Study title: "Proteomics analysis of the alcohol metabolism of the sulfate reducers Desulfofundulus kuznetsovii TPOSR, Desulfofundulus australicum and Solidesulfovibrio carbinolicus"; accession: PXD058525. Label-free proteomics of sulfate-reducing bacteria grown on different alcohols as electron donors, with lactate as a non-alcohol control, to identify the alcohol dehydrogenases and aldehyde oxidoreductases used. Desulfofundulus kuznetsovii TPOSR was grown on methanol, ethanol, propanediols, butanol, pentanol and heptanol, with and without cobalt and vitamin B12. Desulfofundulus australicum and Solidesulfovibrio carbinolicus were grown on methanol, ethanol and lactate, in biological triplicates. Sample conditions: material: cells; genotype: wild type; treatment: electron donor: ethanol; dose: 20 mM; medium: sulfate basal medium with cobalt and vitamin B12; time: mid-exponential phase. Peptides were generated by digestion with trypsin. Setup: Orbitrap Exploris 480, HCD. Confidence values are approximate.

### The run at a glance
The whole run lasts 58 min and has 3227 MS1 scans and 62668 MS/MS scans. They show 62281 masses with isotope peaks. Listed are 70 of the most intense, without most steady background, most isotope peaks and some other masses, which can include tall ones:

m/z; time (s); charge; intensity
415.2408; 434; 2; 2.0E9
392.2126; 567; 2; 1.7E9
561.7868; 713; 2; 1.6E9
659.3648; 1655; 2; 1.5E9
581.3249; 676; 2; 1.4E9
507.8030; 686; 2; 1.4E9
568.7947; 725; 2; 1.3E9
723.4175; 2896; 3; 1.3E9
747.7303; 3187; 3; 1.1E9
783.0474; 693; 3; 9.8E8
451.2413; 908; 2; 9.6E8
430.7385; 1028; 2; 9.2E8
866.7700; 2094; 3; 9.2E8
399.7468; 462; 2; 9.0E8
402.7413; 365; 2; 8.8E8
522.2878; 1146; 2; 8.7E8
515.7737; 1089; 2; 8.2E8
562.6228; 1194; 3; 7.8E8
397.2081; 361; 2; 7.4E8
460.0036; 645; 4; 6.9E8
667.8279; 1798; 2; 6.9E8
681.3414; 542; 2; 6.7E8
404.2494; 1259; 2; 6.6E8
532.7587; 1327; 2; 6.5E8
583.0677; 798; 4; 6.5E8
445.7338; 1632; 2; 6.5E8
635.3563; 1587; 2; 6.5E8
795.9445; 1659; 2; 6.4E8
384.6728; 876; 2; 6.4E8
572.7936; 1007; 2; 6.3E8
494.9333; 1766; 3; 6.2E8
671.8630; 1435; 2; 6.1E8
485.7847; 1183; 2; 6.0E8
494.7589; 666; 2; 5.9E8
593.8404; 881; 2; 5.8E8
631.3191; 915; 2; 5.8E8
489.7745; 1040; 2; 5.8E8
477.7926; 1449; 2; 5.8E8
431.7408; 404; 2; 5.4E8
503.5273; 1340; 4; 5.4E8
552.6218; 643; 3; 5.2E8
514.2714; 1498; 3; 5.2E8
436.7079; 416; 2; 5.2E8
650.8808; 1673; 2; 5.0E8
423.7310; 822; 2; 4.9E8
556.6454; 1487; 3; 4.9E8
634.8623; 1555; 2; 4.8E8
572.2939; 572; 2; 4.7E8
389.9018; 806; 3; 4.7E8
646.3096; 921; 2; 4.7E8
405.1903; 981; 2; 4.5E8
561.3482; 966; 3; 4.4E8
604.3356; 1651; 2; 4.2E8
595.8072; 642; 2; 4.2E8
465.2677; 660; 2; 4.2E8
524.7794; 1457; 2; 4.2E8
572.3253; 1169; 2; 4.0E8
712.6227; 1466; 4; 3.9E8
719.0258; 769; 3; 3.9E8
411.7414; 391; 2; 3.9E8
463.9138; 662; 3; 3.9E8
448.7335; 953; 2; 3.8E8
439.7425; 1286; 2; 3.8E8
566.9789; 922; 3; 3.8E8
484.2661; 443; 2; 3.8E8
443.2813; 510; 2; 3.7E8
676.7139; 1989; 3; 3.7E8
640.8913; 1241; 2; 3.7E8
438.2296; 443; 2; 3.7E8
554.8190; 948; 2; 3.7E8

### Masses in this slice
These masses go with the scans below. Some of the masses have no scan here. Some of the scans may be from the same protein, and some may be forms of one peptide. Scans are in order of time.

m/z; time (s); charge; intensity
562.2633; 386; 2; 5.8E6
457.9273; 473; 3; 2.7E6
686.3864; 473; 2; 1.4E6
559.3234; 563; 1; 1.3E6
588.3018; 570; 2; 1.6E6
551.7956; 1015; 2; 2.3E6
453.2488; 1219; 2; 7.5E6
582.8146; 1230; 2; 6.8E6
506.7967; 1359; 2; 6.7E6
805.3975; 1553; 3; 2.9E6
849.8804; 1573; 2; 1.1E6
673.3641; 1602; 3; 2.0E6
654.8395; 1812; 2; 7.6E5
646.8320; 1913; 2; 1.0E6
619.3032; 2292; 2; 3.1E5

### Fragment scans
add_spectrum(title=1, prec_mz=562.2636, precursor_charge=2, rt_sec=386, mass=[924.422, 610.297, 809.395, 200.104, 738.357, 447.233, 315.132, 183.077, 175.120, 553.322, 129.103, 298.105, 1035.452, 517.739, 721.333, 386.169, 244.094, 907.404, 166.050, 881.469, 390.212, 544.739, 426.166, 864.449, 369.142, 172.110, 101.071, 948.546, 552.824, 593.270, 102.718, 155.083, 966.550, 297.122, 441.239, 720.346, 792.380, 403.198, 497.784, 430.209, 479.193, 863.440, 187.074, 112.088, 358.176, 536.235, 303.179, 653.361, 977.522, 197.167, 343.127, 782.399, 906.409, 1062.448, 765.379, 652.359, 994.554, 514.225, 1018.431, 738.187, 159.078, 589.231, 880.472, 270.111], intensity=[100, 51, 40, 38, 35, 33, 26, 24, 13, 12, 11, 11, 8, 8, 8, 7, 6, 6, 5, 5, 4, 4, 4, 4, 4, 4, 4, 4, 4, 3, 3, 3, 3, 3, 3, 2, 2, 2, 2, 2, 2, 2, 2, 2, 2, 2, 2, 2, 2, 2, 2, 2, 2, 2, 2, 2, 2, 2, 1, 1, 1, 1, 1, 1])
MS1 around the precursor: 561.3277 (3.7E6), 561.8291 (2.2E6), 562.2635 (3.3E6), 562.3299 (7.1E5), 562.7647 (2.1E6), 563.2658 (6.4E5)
Interpretation: AQDAQYGSQR 0.99
Explained peaks:
ion	m/z
Q immonium	101.071
R-NH3 immonium	112.088
int. DA-CO	159.078
a2	172.110
y1	175.120
b2-NH3	183.077
int. DA	187.074
b2	200.104
int. QD	244.094
b3-H2O	297.122
b3-NH3	298.105
y2	303.179
b3	315.132
a4	358.176
b4-NH3	369.142
b4	386.169
y3	390.212
y4-NH3	430.209
y4	447.233
b5	514.225
y9-H2O²⁺	517.739
y5-NH3	593.270
y5	610.297
y6-H2O	720.346
y6-NH3	721.333
y6	738.357
y7	809.395
y8-H2O	906.409
y8	924.422
y9-NH3	1035.452

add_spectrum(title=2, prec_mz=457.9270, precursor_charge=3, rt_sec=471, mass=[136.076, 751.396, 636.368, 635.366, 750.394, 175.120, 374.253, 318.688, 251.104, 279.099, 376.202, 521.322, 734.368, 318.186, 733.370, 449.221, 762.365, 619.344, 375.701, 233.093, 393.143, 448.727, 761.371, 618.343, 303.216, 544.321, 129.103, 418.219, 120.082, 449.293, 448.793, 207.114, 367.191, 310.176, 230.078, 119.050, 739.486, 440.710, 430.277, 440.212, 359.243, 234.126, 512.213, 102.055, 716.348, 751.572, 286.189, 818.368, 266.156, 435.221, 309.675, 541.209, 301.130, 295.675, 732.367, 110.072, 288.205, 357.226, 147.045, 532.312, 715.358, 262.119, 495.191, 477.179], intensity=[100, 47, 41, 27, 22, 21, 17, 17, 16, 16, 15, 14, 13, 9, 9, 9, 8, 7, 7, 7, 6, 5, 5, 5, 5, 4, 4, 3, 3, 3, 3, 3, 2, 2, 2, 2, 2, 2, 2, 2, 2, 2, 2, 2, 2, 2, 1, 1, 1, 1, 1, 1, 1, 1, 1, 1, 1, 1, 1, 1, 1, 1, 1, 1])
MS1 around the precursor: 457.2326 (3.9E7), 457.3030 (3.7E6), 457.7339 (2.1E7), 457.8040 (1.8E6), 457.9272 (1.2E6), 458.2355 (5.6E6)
Interpretation: KKALEEENAALR 0.90
Explained peaks:
ion	m/z
E immonium	102.055
b2²⁺	129.103
y1	175.120
y2	288.205
y3	359.243
y4	430.277
y5	544.321
Probable second peptide in the scan: YDNFAKR/2 at m/z 457.23, with b2 279.099, y2 303.216, y3 374.253, b3 393.143, y4 521.322, y5 635.366, y6 750.394

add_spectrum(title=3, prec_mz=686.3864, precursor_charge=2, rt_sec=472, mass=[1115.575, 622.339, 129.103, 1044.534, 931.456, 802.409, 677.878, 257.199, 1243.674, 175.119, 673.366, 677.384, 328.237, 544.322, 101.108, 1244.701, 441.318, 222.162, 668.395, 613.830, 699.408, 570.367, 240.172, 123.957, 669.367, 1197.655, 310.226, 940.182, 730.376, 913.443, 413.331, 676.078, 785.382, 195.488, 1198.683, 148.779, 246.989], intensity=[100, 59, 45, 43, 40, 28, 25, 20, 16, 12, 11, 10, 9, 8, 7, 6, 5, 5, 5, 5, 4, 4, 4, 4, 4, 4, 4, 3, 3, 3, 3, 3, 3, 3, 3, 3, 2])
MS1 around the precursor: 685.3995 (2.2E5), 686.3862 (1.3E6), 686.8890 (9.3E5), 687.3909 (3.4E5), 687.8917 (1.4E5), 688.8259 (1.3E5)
Interpretation: KKALEEENAALR 0.99
Explained peaks:
ion	m/z
a1	101.108
y1	175.119
b2-NH3	240.172
b2	257.199
b3-H2O	310.226
b3	328.237
b4	441.318
y5	544.322
b5	570.367
y11-NH3²⁺	613.830
y11²⁺	622.339
y6	673.366
prec-H2O²⁺	677.384
prec-NH3²⁺	677.878
b6	699.408
y7-NH3	785.382
y7	802.409
y8-H2O	913.443
y8	931.456
y9	1044.534
y10	1115.575
b11	1197.655
y11	1243.674

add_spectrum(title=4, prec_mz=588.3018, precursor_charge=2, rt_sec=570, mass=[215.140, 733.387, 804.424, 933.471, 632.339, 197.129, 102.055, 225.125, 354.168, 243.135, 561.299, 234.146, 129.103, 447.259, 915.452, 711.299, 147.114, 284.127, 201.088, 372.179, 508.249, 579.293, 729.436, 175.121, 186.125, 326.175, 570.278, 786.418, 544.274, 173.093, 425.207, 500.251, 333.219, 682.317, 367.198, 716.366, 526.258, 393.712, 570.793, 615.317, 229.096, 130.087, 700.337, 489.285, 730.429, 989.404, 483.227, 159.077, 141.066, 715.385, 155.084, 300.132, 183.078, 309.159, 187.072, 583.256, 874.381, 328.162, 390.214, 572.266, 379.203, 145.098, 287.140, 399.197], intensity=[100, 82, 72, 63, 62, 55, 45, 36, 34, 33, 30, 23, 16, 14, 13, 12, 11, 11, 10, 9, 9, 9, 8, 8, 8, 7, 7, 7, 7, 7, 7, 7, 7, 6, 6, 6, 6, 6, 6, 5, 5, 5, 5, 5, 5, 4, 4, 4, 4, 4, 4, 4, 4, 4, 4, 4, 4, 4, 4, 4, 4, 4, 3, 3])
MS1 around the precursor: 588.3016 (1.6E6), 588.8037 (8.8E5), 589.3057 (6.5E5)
Interpretation: ELEATANNVSK 0.99
Explained peaks:
ion	m/z
a1	102.055
y1-H2O	129.103
y1-NH3	130.087
int. AT-CO	145.098
y1	147.114
int. AT-H2O	155.084
int. AT	173.093
int. EA-H2O	183.078
int. EA	201.088
a2	215.140
b2-H2O	225.125
int. NN	229.096
y2	234.146
b2	243.135
int. ANN	300.132
int. NNV	328.162
y3	333.219
b3-H2O	354.168
y7²⁺	367.198
b3	372.179
y8-H2O²⁺	393.712
b4-H2O	425.207
y4	447.259
b5-H2O	526.258
y5-NH3	544.274
y5	561.299
prec-H2O²⁺	579.293
y6-NH3	615.317
y6	632.339
y7-H2O	715.385
y7-NH3	716.366
y7	733.387
y8-H2O	786.418
y8	804.424
y9-H2O	915.452
y9	933.471

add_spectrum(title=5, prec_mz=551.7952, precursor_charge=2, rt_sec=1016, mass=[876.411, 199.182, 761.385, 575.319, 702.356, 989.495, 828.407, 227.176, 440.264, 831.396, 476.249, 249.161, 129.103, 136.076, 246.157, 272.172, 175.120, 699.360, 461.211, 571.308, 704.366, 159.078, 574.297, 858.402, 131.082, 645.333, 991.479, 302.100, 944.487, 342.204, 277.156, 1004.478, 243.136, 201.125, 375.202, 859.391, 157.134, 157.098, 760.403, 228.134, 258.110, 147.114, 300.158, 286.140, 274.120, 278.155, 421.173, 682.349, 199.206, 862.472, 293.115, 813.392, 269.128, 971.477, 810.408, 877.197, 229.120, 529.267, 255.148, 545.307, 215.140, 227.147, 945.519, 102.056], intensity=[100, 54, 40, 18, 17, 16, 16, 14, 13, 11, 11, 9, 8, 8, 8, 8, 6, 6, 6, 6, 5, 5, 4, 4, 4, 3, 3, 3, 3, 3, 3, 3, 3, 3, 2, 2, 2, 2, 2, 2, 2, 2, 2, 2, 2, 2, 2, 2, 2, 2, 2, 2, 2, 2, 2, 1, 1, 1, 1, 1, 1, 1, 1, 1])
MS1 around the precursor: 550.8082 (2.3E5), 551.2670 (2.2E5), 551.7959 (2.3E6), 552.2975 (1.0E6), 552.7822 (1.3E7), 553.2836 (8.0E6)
Interpretation: LLDGEVTEAR 0.99
Explained peaks:
ion	m/z
E immonium	102.056
y1	175.120
a2	199.182
int. VT	201.125
b2	227.176
int. LD	229.120
y2	246.157
int. LDG	286.140
int. DGE	302.100
b3	342.204
y3	375.202
y4	476.249
y5	575.319
y6	704.366
y7	761.385
y8-H2O	858.402
y8-NH3	859.391
y8	876.411
y9-H2O	971.477
y9	989.495
Probable second peptide in the scan: LYEQMPAPR/2 at m/z 552.78, with y2 272.172, b2 277.156, y4 440.264, y5 571.308, y6 699.360, y7 828.407, y8 991.479

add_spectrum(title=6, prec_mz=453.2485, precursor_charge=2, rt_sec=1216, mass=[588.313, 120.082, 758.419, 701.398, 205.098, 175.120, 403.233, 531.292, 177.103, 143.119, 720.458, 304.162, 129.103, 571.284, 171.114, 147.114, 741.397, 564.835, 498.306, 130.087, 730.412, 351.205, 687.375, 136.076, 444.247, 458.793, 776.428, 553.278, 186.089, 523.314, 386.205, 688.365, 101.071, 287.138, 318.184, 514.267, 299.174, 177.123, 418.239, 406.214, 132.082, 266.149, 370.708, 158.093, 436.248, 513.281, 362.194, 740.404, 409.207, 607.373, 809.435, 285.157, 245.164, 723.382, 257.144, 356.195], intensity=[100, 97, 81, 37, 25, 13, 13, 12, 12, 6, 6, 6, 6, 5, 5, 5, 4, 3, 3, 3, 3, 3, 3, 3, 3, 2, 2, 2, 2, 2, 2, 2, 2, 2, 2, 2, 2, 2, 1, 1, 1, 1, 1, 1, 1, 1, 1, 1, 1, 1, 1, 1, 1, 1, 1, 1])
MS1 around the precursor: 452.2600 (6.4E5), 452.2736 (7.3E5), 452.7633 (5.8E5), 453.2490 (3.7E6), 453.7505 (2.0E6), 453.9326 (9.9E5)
Interpretation: FGLGQVER 0.99
Explained peaks:
ion	m/z
Q immonium	101.071
F immonium	120.082
int. GL-CO	143.119
y1-NH3	158.093
int. GL	171.114
y1	175.120
a2	177.103
int. GQ	186.089
b2	205.098
y4-H2O²⁺	257.144
y4²⁺	266.149
int. GQV	285.157
y2-NH3	287.138
int. LGQ	299.174
y2	304.162
b3	318.184
y6²⁺	351.205
int. GLGQ	356.195
y7-H2O²⁺	370.708
y3-NH3	386.205
y3	403.233
prec-H2O²⁺	444.247
y4-H2O	513.281
y4-NH3	514.267
y4	531.292
y5-NH3	571.284
y5	588.313
y6	701.398
y7-H2O	740.404
y7-NH3	741.397
y7	758.419

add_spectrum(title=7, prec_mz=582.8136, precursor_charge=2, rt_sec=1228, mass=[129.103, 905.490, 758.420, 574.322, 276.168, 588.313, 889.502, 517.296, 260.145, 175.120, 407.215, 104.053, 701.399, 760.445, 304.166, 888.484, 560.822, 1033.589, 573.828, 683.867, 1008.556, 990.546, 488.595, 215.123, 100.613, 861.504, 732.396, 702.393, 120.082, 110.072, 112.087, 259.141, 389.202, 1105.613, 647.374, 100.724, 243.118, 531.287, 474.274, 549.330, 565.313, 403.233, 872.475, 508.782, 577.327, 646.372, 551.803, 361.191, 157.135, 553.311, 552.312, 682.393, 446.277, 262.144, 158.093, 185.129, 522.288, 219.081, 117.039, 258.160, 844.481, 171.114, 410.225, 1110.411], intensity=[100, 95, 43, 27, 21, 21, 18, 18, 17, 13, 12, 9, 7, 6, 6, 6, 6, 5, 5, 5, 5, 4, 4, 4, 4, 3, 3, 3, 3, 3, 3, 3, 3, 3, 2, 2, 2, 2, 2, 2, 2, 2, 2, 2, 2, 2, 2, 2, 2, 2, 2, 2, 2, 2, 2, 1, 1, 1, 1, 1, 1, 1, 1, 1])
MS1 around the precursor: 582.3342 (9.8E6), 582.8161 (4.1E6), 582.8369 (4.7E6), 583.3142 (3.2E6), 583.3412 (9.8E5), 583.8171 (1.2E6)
Relative to scan 6, the neutral mass is about 259.13 Da heavier. The peaks in common include scan 6's y1, y2, y3, y4, y5, y6 and y7.
Interpretation: MKFGLGQVER 0.90
Explained peaks:
ion	m/z
M immonium	104.053
R-NH3 immonium	112.087
F immonium	120.082
y1-NH3	158.093
int. GL	171.114
y1	175.120
b2-NH3	243.118
b2	260.145
y2	304.166
b3-H2O	389.202
y3	403.233
b3	407.215
int. KFGL	446.277
y9-NH3²⁺	508.782
y9²⁺	517.296
y4	531.287
y5	588.313
y6	701.399
y7	758.420
y8	905.490
y9	1033.589

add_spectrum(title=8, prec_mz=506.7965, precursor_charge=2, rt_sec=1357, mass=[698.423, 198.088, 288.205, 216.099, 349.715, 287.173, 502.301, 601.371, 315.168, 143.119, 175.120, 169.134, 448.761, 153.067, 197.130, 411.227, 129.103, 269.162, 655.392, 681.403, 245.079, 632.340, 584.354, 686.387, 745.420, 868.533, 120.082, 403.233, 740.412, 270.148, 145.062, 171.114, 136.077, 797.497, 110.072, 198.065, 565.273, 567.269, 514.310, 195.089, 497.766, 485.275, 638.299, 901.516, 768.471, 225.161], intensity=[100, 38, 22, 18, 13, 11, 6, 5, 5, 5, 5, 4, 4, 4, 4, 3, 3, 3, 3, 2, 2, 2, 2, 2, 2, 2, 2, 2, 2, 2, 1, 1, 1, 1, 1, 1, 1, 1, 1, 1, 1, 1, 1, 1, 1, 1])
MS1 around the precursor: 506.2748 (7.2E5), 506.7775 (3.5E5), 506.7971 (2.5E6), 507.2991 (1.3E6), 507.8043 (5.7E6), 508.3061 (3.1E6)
Interpretation: GSAVPVVDLR 0.99
Explained peaks:
ion	m/z
int. AV-CO	143.119
b2	145.062
int. VP-CO	169.134
int. AV	171.114
y1	175.120
int. VP	197.130
b3-H2O	198.088
b3	216.099
a4	287.173
y2	288.205
b4	315.168
y6²⁺	349.715
y3	403.233
int. PVVD	411.227
y4-NH3	485.275
y4	502.301
y5	601.371
y6-NH3	681.403
y6	698.423
y7	797.497
y8	868.533

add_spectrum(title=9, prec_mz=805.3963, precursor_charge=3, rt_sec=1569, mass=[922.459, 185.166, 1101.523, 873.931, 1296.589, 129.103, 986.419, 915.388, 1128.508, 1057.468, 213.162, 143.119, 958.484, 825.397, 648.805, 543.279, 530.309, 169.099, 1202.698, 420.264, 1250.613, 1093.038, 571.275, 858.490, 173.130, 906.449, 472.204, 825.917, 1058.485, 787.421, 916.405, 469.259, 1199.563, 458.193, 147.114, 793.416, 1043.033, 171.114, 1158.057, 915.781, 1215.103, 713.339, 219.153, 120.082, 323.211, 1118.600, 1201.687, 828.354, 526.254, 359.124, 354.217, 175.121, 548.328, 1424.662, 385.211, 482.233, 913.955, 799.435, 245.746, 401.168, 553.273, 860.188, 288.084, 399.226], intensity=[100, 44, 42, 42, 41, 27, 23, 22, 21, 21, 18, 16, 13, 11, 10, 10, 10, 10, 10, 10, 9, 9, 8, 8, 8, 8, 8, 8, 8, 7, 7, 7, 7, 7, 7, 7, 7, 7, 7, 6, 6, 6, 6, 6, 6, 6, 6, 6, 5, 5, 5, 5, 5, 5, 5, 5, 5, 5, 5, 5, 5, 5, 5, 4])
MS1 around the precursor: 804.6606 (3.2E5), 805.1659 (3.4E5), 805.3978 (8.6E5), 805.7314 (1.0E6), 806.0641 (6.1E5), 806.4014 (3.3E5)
Interpretation: VLGDDAPPPKQPAAAASDEDFFR 0.99
Explained peaks:
ion	m/z
F immonium	120.082
int. LG-CO	143.119
int. AP	169.099
int. LG	171.114
y1	175.121
a2	185.166
b2	213.162
int. GDD	288.084
int. PPK	323.211
int. PKQ	354.217
int. GDDA	359.124
b4	385.211
int. LGDD	401.168
int. PPPK	420.264
y7²⁺	458.193
y3	469.259
b5-H2O	482.233
a6	543.279
b6-H2O	553.273
b6	571.275
y12²⁺	648.805
y5	713.339
y15²⁺	825.397
y6	828.354
y16²⁺	873.931
y17-NH3²⁺	913.955
y7	915.388
y17²⁺	922.459
y8	986.419
y9	1057.468
y21²⁺	1101.523
b11	1118.600
y10	1128.508
y22²⁺	1158.057
y11	1199.563
y12	1296.589
y13	1424.662

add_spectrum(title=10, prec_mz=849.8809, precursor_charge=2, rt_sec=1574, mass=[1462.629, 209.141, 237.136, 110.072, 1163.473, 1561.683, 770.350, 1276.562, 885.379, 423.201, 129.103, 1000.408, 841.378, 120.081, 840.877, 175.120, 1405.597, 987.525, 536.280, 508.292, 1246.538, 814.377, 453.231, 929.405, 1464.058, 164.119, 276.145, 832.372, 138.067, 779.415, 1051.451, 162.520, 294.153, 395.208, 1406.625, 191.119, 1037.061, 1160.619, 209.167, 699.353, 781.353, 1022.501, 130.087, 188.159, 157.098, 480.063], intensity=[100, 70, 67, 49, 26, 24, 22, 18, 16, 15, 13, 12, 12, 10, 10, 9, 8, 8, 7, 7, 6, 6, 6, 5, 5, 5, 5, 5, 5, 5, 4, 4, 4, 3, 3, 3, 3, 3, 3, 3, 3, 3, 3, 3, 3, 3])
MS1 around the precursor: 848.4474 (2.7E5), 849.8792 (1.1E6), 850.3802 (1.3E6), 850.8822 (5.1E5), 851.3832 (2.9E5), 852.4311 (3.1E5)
Interpretation: HVGELYDDTSEFMR 0.99
Explained peaks:
ion	m/z
H immonium	110.072
F immonium	120.081
int. VG-CO	129.103
int. VG	157.098
y1	175.120
a2	209.141
b2	237.136
b3-H2O	276.145
b3	294.153
a4	395.208
b4	423.201
y3	453.231
a5	508.292
b5	536.280
b6	699.353
y6	770.350
y13²⁺	781.353
b7	814.377
prec-H2O²⁺	840.877
prec-NH3²⁺	841.378
y7	885.379
b8	929.405
y8	1000.408
y9	1163.473
b11	1246.538
y10	1276.562
y11	1405.597
y12	1462.629
y13	1561.683

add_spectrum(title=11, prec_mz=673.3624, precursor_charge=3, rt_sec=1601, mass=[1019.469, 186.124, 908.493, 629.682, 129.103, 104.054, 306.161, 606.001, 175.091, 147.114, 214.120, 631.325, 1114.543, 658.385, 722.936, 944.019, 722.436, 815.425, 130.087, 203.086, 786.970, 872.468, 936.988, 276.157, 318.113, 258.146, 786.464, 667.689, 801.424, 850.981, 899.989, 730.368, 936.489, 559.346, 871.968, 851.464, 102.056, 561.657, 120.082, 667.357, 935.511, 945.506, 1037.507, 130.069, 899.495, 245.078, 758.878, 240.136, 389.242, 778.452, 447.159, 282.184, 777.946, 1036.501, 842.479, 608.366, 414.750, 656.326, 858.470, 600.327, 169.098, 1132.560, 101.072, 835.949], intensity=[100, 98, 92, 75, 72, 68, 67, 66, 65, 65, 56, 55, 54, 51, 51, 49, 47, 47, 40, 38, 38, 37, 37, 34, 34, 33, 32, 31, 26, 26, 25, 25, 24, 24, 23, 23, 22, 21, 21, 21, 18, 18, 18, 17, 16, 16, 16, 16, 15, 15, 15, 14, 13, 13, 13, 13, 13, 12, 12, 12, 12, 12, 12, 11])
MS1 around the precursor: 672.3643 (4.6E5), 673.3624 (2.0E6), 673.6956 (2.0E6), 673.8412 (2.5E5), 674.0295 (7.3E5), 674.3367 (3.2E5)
Interpretation: MADEQKTVATRLDGLLEK 0.99
Explained peaks:
ion	m/z
Q immonium	101.072
E immonium	102.056
M immonium	104.054
y1-H2O	129.103
y2-NH3²⁺	130.069
y1-NH3	130.087
y1	147.114
a2	175.091
b2	203.086
int. DE	245.078
y2-H2O	258.146
y2	276.157
b3	318.113
y3	389.242
b4	447.159
y5	559.346
y16³⁺	606.001
y17³⁺	629.682
y12²⁺	658.385
prec-H2O³⁺	667.357
prec-NH3³⁺	667.689
y13²⁺	722.436
y13²⁺ M+1	722.936
b13²⁺	730.368
b14²⁺	758.878
y14-NH3²⁺	777.946
y14-NH3²⁺ M+1	778.452
y14²⁺	786.464
y14²⁺ M+1	786.970
b15²⁺	815.425
y15-NH3²⁺	842.479
y15²⁺	850.981
b16²⁺	871.968
b16²⁺ M+1	872.468
y16-H2O²⁺	899.495
y16-NH3²⁺	899.989
y16²⁺	908.493
y17-NH3²⁺	935.511
b17²⁺	936.489
b17²⁺ M+1	936.988
y17²⁺	944.019

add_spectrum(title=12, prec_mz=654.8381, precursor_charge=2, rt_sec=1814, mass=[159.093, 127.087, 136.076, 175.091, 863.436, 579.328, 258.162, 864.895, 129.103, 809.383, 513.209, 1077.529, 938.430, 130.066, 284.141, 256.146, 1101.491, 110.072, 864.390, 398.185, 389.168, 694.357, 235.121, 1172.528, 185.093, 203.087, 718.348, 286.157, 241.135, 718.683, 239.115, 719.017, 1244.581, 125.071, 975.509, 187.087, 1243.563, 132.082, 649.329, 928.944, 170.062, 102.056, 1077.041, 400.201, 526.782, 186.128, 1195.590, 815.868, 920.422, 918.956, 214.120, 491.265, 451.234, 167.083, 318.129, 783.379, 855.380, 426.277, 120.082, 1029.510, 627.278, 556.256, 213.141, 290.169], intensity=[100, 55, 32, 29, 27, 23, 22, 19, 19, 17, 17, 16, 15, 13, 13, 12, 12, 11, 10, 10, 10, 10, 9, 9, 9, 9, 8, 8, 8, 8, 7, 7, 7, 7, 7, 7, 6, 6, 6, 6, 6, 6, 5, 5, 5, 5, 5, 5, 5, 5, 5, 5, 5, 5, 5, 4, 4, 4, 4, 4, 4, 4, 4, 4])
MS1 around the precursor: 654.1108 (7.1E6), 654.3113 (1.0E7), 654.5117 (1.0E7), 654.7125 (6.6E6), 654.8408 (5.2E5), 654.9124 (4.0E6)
Interpretation: IGYGDVMVLGER 0.60
Explained peaks:
ion	m/z
E immonium	102.056
Y immonium	136.076
y8-NH3²⁺	451.234
y9	975.509
y11	1195.590
Probable second peptide in the scan: AMWVNPWNDPSIKPHSYAAYEDDFREK/5 at m/z 654.11, with b2 203.087, y4 579.328, y5 694.357, y6 809.383, y8 1101.491, y9 1172.528, y10 1243.563

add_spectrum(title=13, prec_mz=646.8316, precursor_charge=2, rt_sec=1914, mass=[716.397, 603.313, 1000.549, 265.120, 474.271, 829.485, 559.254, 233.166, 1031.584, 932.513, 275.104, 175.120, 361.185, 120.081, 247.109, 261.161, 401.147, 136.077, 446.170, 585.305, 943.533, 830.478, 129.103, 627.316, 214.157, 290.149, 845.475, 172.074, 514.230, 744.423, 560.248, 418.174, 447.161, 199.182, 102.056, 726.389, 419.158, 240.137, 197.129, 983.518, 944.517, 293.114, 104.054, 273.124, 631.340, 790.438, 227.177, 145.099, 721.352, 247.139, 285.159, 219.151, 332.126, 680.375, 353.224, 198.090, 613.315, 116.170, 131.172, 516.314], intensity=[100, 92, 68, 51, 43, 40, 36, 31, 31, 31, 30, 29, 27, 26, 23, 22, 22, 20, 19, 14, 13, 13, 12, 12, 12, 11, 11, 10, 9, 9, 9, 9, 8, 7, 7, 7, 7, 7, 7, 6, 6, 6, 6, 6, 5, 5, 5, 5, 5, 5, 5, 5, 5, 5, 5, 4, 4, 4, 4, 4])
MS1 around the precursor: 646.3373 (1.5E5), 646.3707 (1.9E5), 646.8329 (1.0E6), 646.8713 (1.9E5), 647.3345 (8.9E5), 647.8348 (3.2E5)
Interpretation: EYGNLLELADR 0.99
Explained peaks:
ion	m/z
a1	102.056
Y immonium	136.077
int. GN	172.074
y1	175.120
int. LL-CO	199.182
int. LL	227.177
a2	265.120
y2-NH3	273.124
b2-H2O	275.104
int. GNL	285.159
y2	290.149
b2	293.114
b3-H2O	332.126
y3	361.185
b4-H2O	446.170
y4	474.271
b5-H2O	559.254
y5-H2O	585.305
y5	603.313
y6	716.397
y7	829.485
y8	943.533
y9-NH3	983.518
y9	1000.549

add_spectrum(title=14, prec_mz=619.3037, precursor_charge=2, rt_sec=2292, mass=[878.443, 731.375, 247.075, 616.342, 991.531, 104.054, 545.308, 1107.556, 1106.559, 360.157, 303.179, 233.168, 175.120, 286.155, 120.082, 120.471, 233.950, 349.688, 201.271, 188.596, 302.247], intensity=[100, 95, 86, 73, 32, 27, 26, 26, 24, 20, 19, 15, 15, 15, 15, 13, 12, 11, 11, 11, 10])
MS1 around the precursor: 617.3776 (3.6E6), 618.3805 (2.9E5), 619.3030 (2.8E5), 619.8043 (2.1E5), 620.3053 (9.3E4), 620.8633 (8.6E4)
Interpretation: MDIFDALEQR 0.99
Explained peaks:
ion	m/z
M immonium	104.054
F immonium	120.082
y1	175.120
b2	247.075
y2-NH3	286.155
y2	303.179
b3	360.157
y4	545.308
y5	616.342
y6	731.375
y7	878.443
y8	991.531
y9	1106.559
y9 M+1	1107.556

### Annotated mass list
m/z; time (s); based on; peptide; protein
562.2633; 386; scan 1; AQDAQYGSQR; Chemotaxis protein CheW (A0A4V0YQS5)
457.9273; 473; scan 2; KKALEEENAALR; Cell division protein ZapB (A0A4P6HPK9)
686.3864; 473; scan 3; KKALEEENAALR; Cell division protein ZapB (A0A4P6HPK9)
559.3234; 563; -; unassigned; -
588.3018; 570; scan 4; ELEATANNVSK; 6-hydroxymethylpterin diphosphokinase MptE-like domain-containing protein (A0A4P6HVU0)
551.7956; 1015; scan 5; LLDGEVTEAR; 6-hydroxymethylpterin diphosphokinase MptE-like domain-containing protein (A0A4P6HVU0)
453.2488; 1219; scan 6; FGLGQVER; Chemotaxis protein CheW (A0A4V0YQS5)
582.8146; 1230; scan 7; MKFGLGQVER; Chemotaxis protein CheW (A0A4V0YQS5)
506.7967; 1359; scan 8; GSAVPVVDLR; Chemotaxis protein CheW (A0A4V0YQS5)
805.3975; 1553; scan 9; VLGDDAPPPKQPAAAASDEDFFR; Chemotaxis protein CheW (A0A4V0YQS5)
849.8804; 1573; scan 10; HVGELYDDTSEFMR; Serine/threonine protein kinase (A0A4P6HLX8)
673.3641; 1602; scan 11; MADEQKTVATRLDGLLEK; Cell division protein ZapB (A0A4P6HPK9)
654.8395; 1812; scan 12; IGYGDVMVLGER (uncertain); Serine/threonine protein kinase (A0A4P6HLX8), if the peptide is right
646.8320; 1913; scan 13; EYGNLLELADR; 6-hydroxymethylpterin diphosphokinase MptE-like domain-containing protein (A0A4P6HVU0)
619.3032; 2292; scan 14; MDIFDALEQR; Cell division protein ZapB (A0A4P6HPK9)

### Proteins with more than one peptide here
- Scans 1, 6, 7, 8 and 9: 5 peptides of Chemotaxis protein CheW (C3Y92_08825, A0A4V0YQS5, Solidesulfovibrio carbinolicus). These scans cover residues 2-11, 56-75 and 159-181 of its 181 residues.
- Scans 2, 3, 11 and 14: 3 peptides of Cell division protein ZapB (C3Y92_17990, A0A4P6HPK9, Solidesulfovibrio carbinolicus). These scans cover residues 1-10, 18-29 and 35-52 of its 59 residues.
- Scans 4, 5 and 13: 3 peptides of 6-hydroxymethylpterin diphosphokinase MptE-like domain-containing protein (C3Y92_20470, A0A4P6HVU0, Solidesulfovibrio carbinolicus). These scans cover residues 442-452, 461-470 and 664-674 of its 697 residues.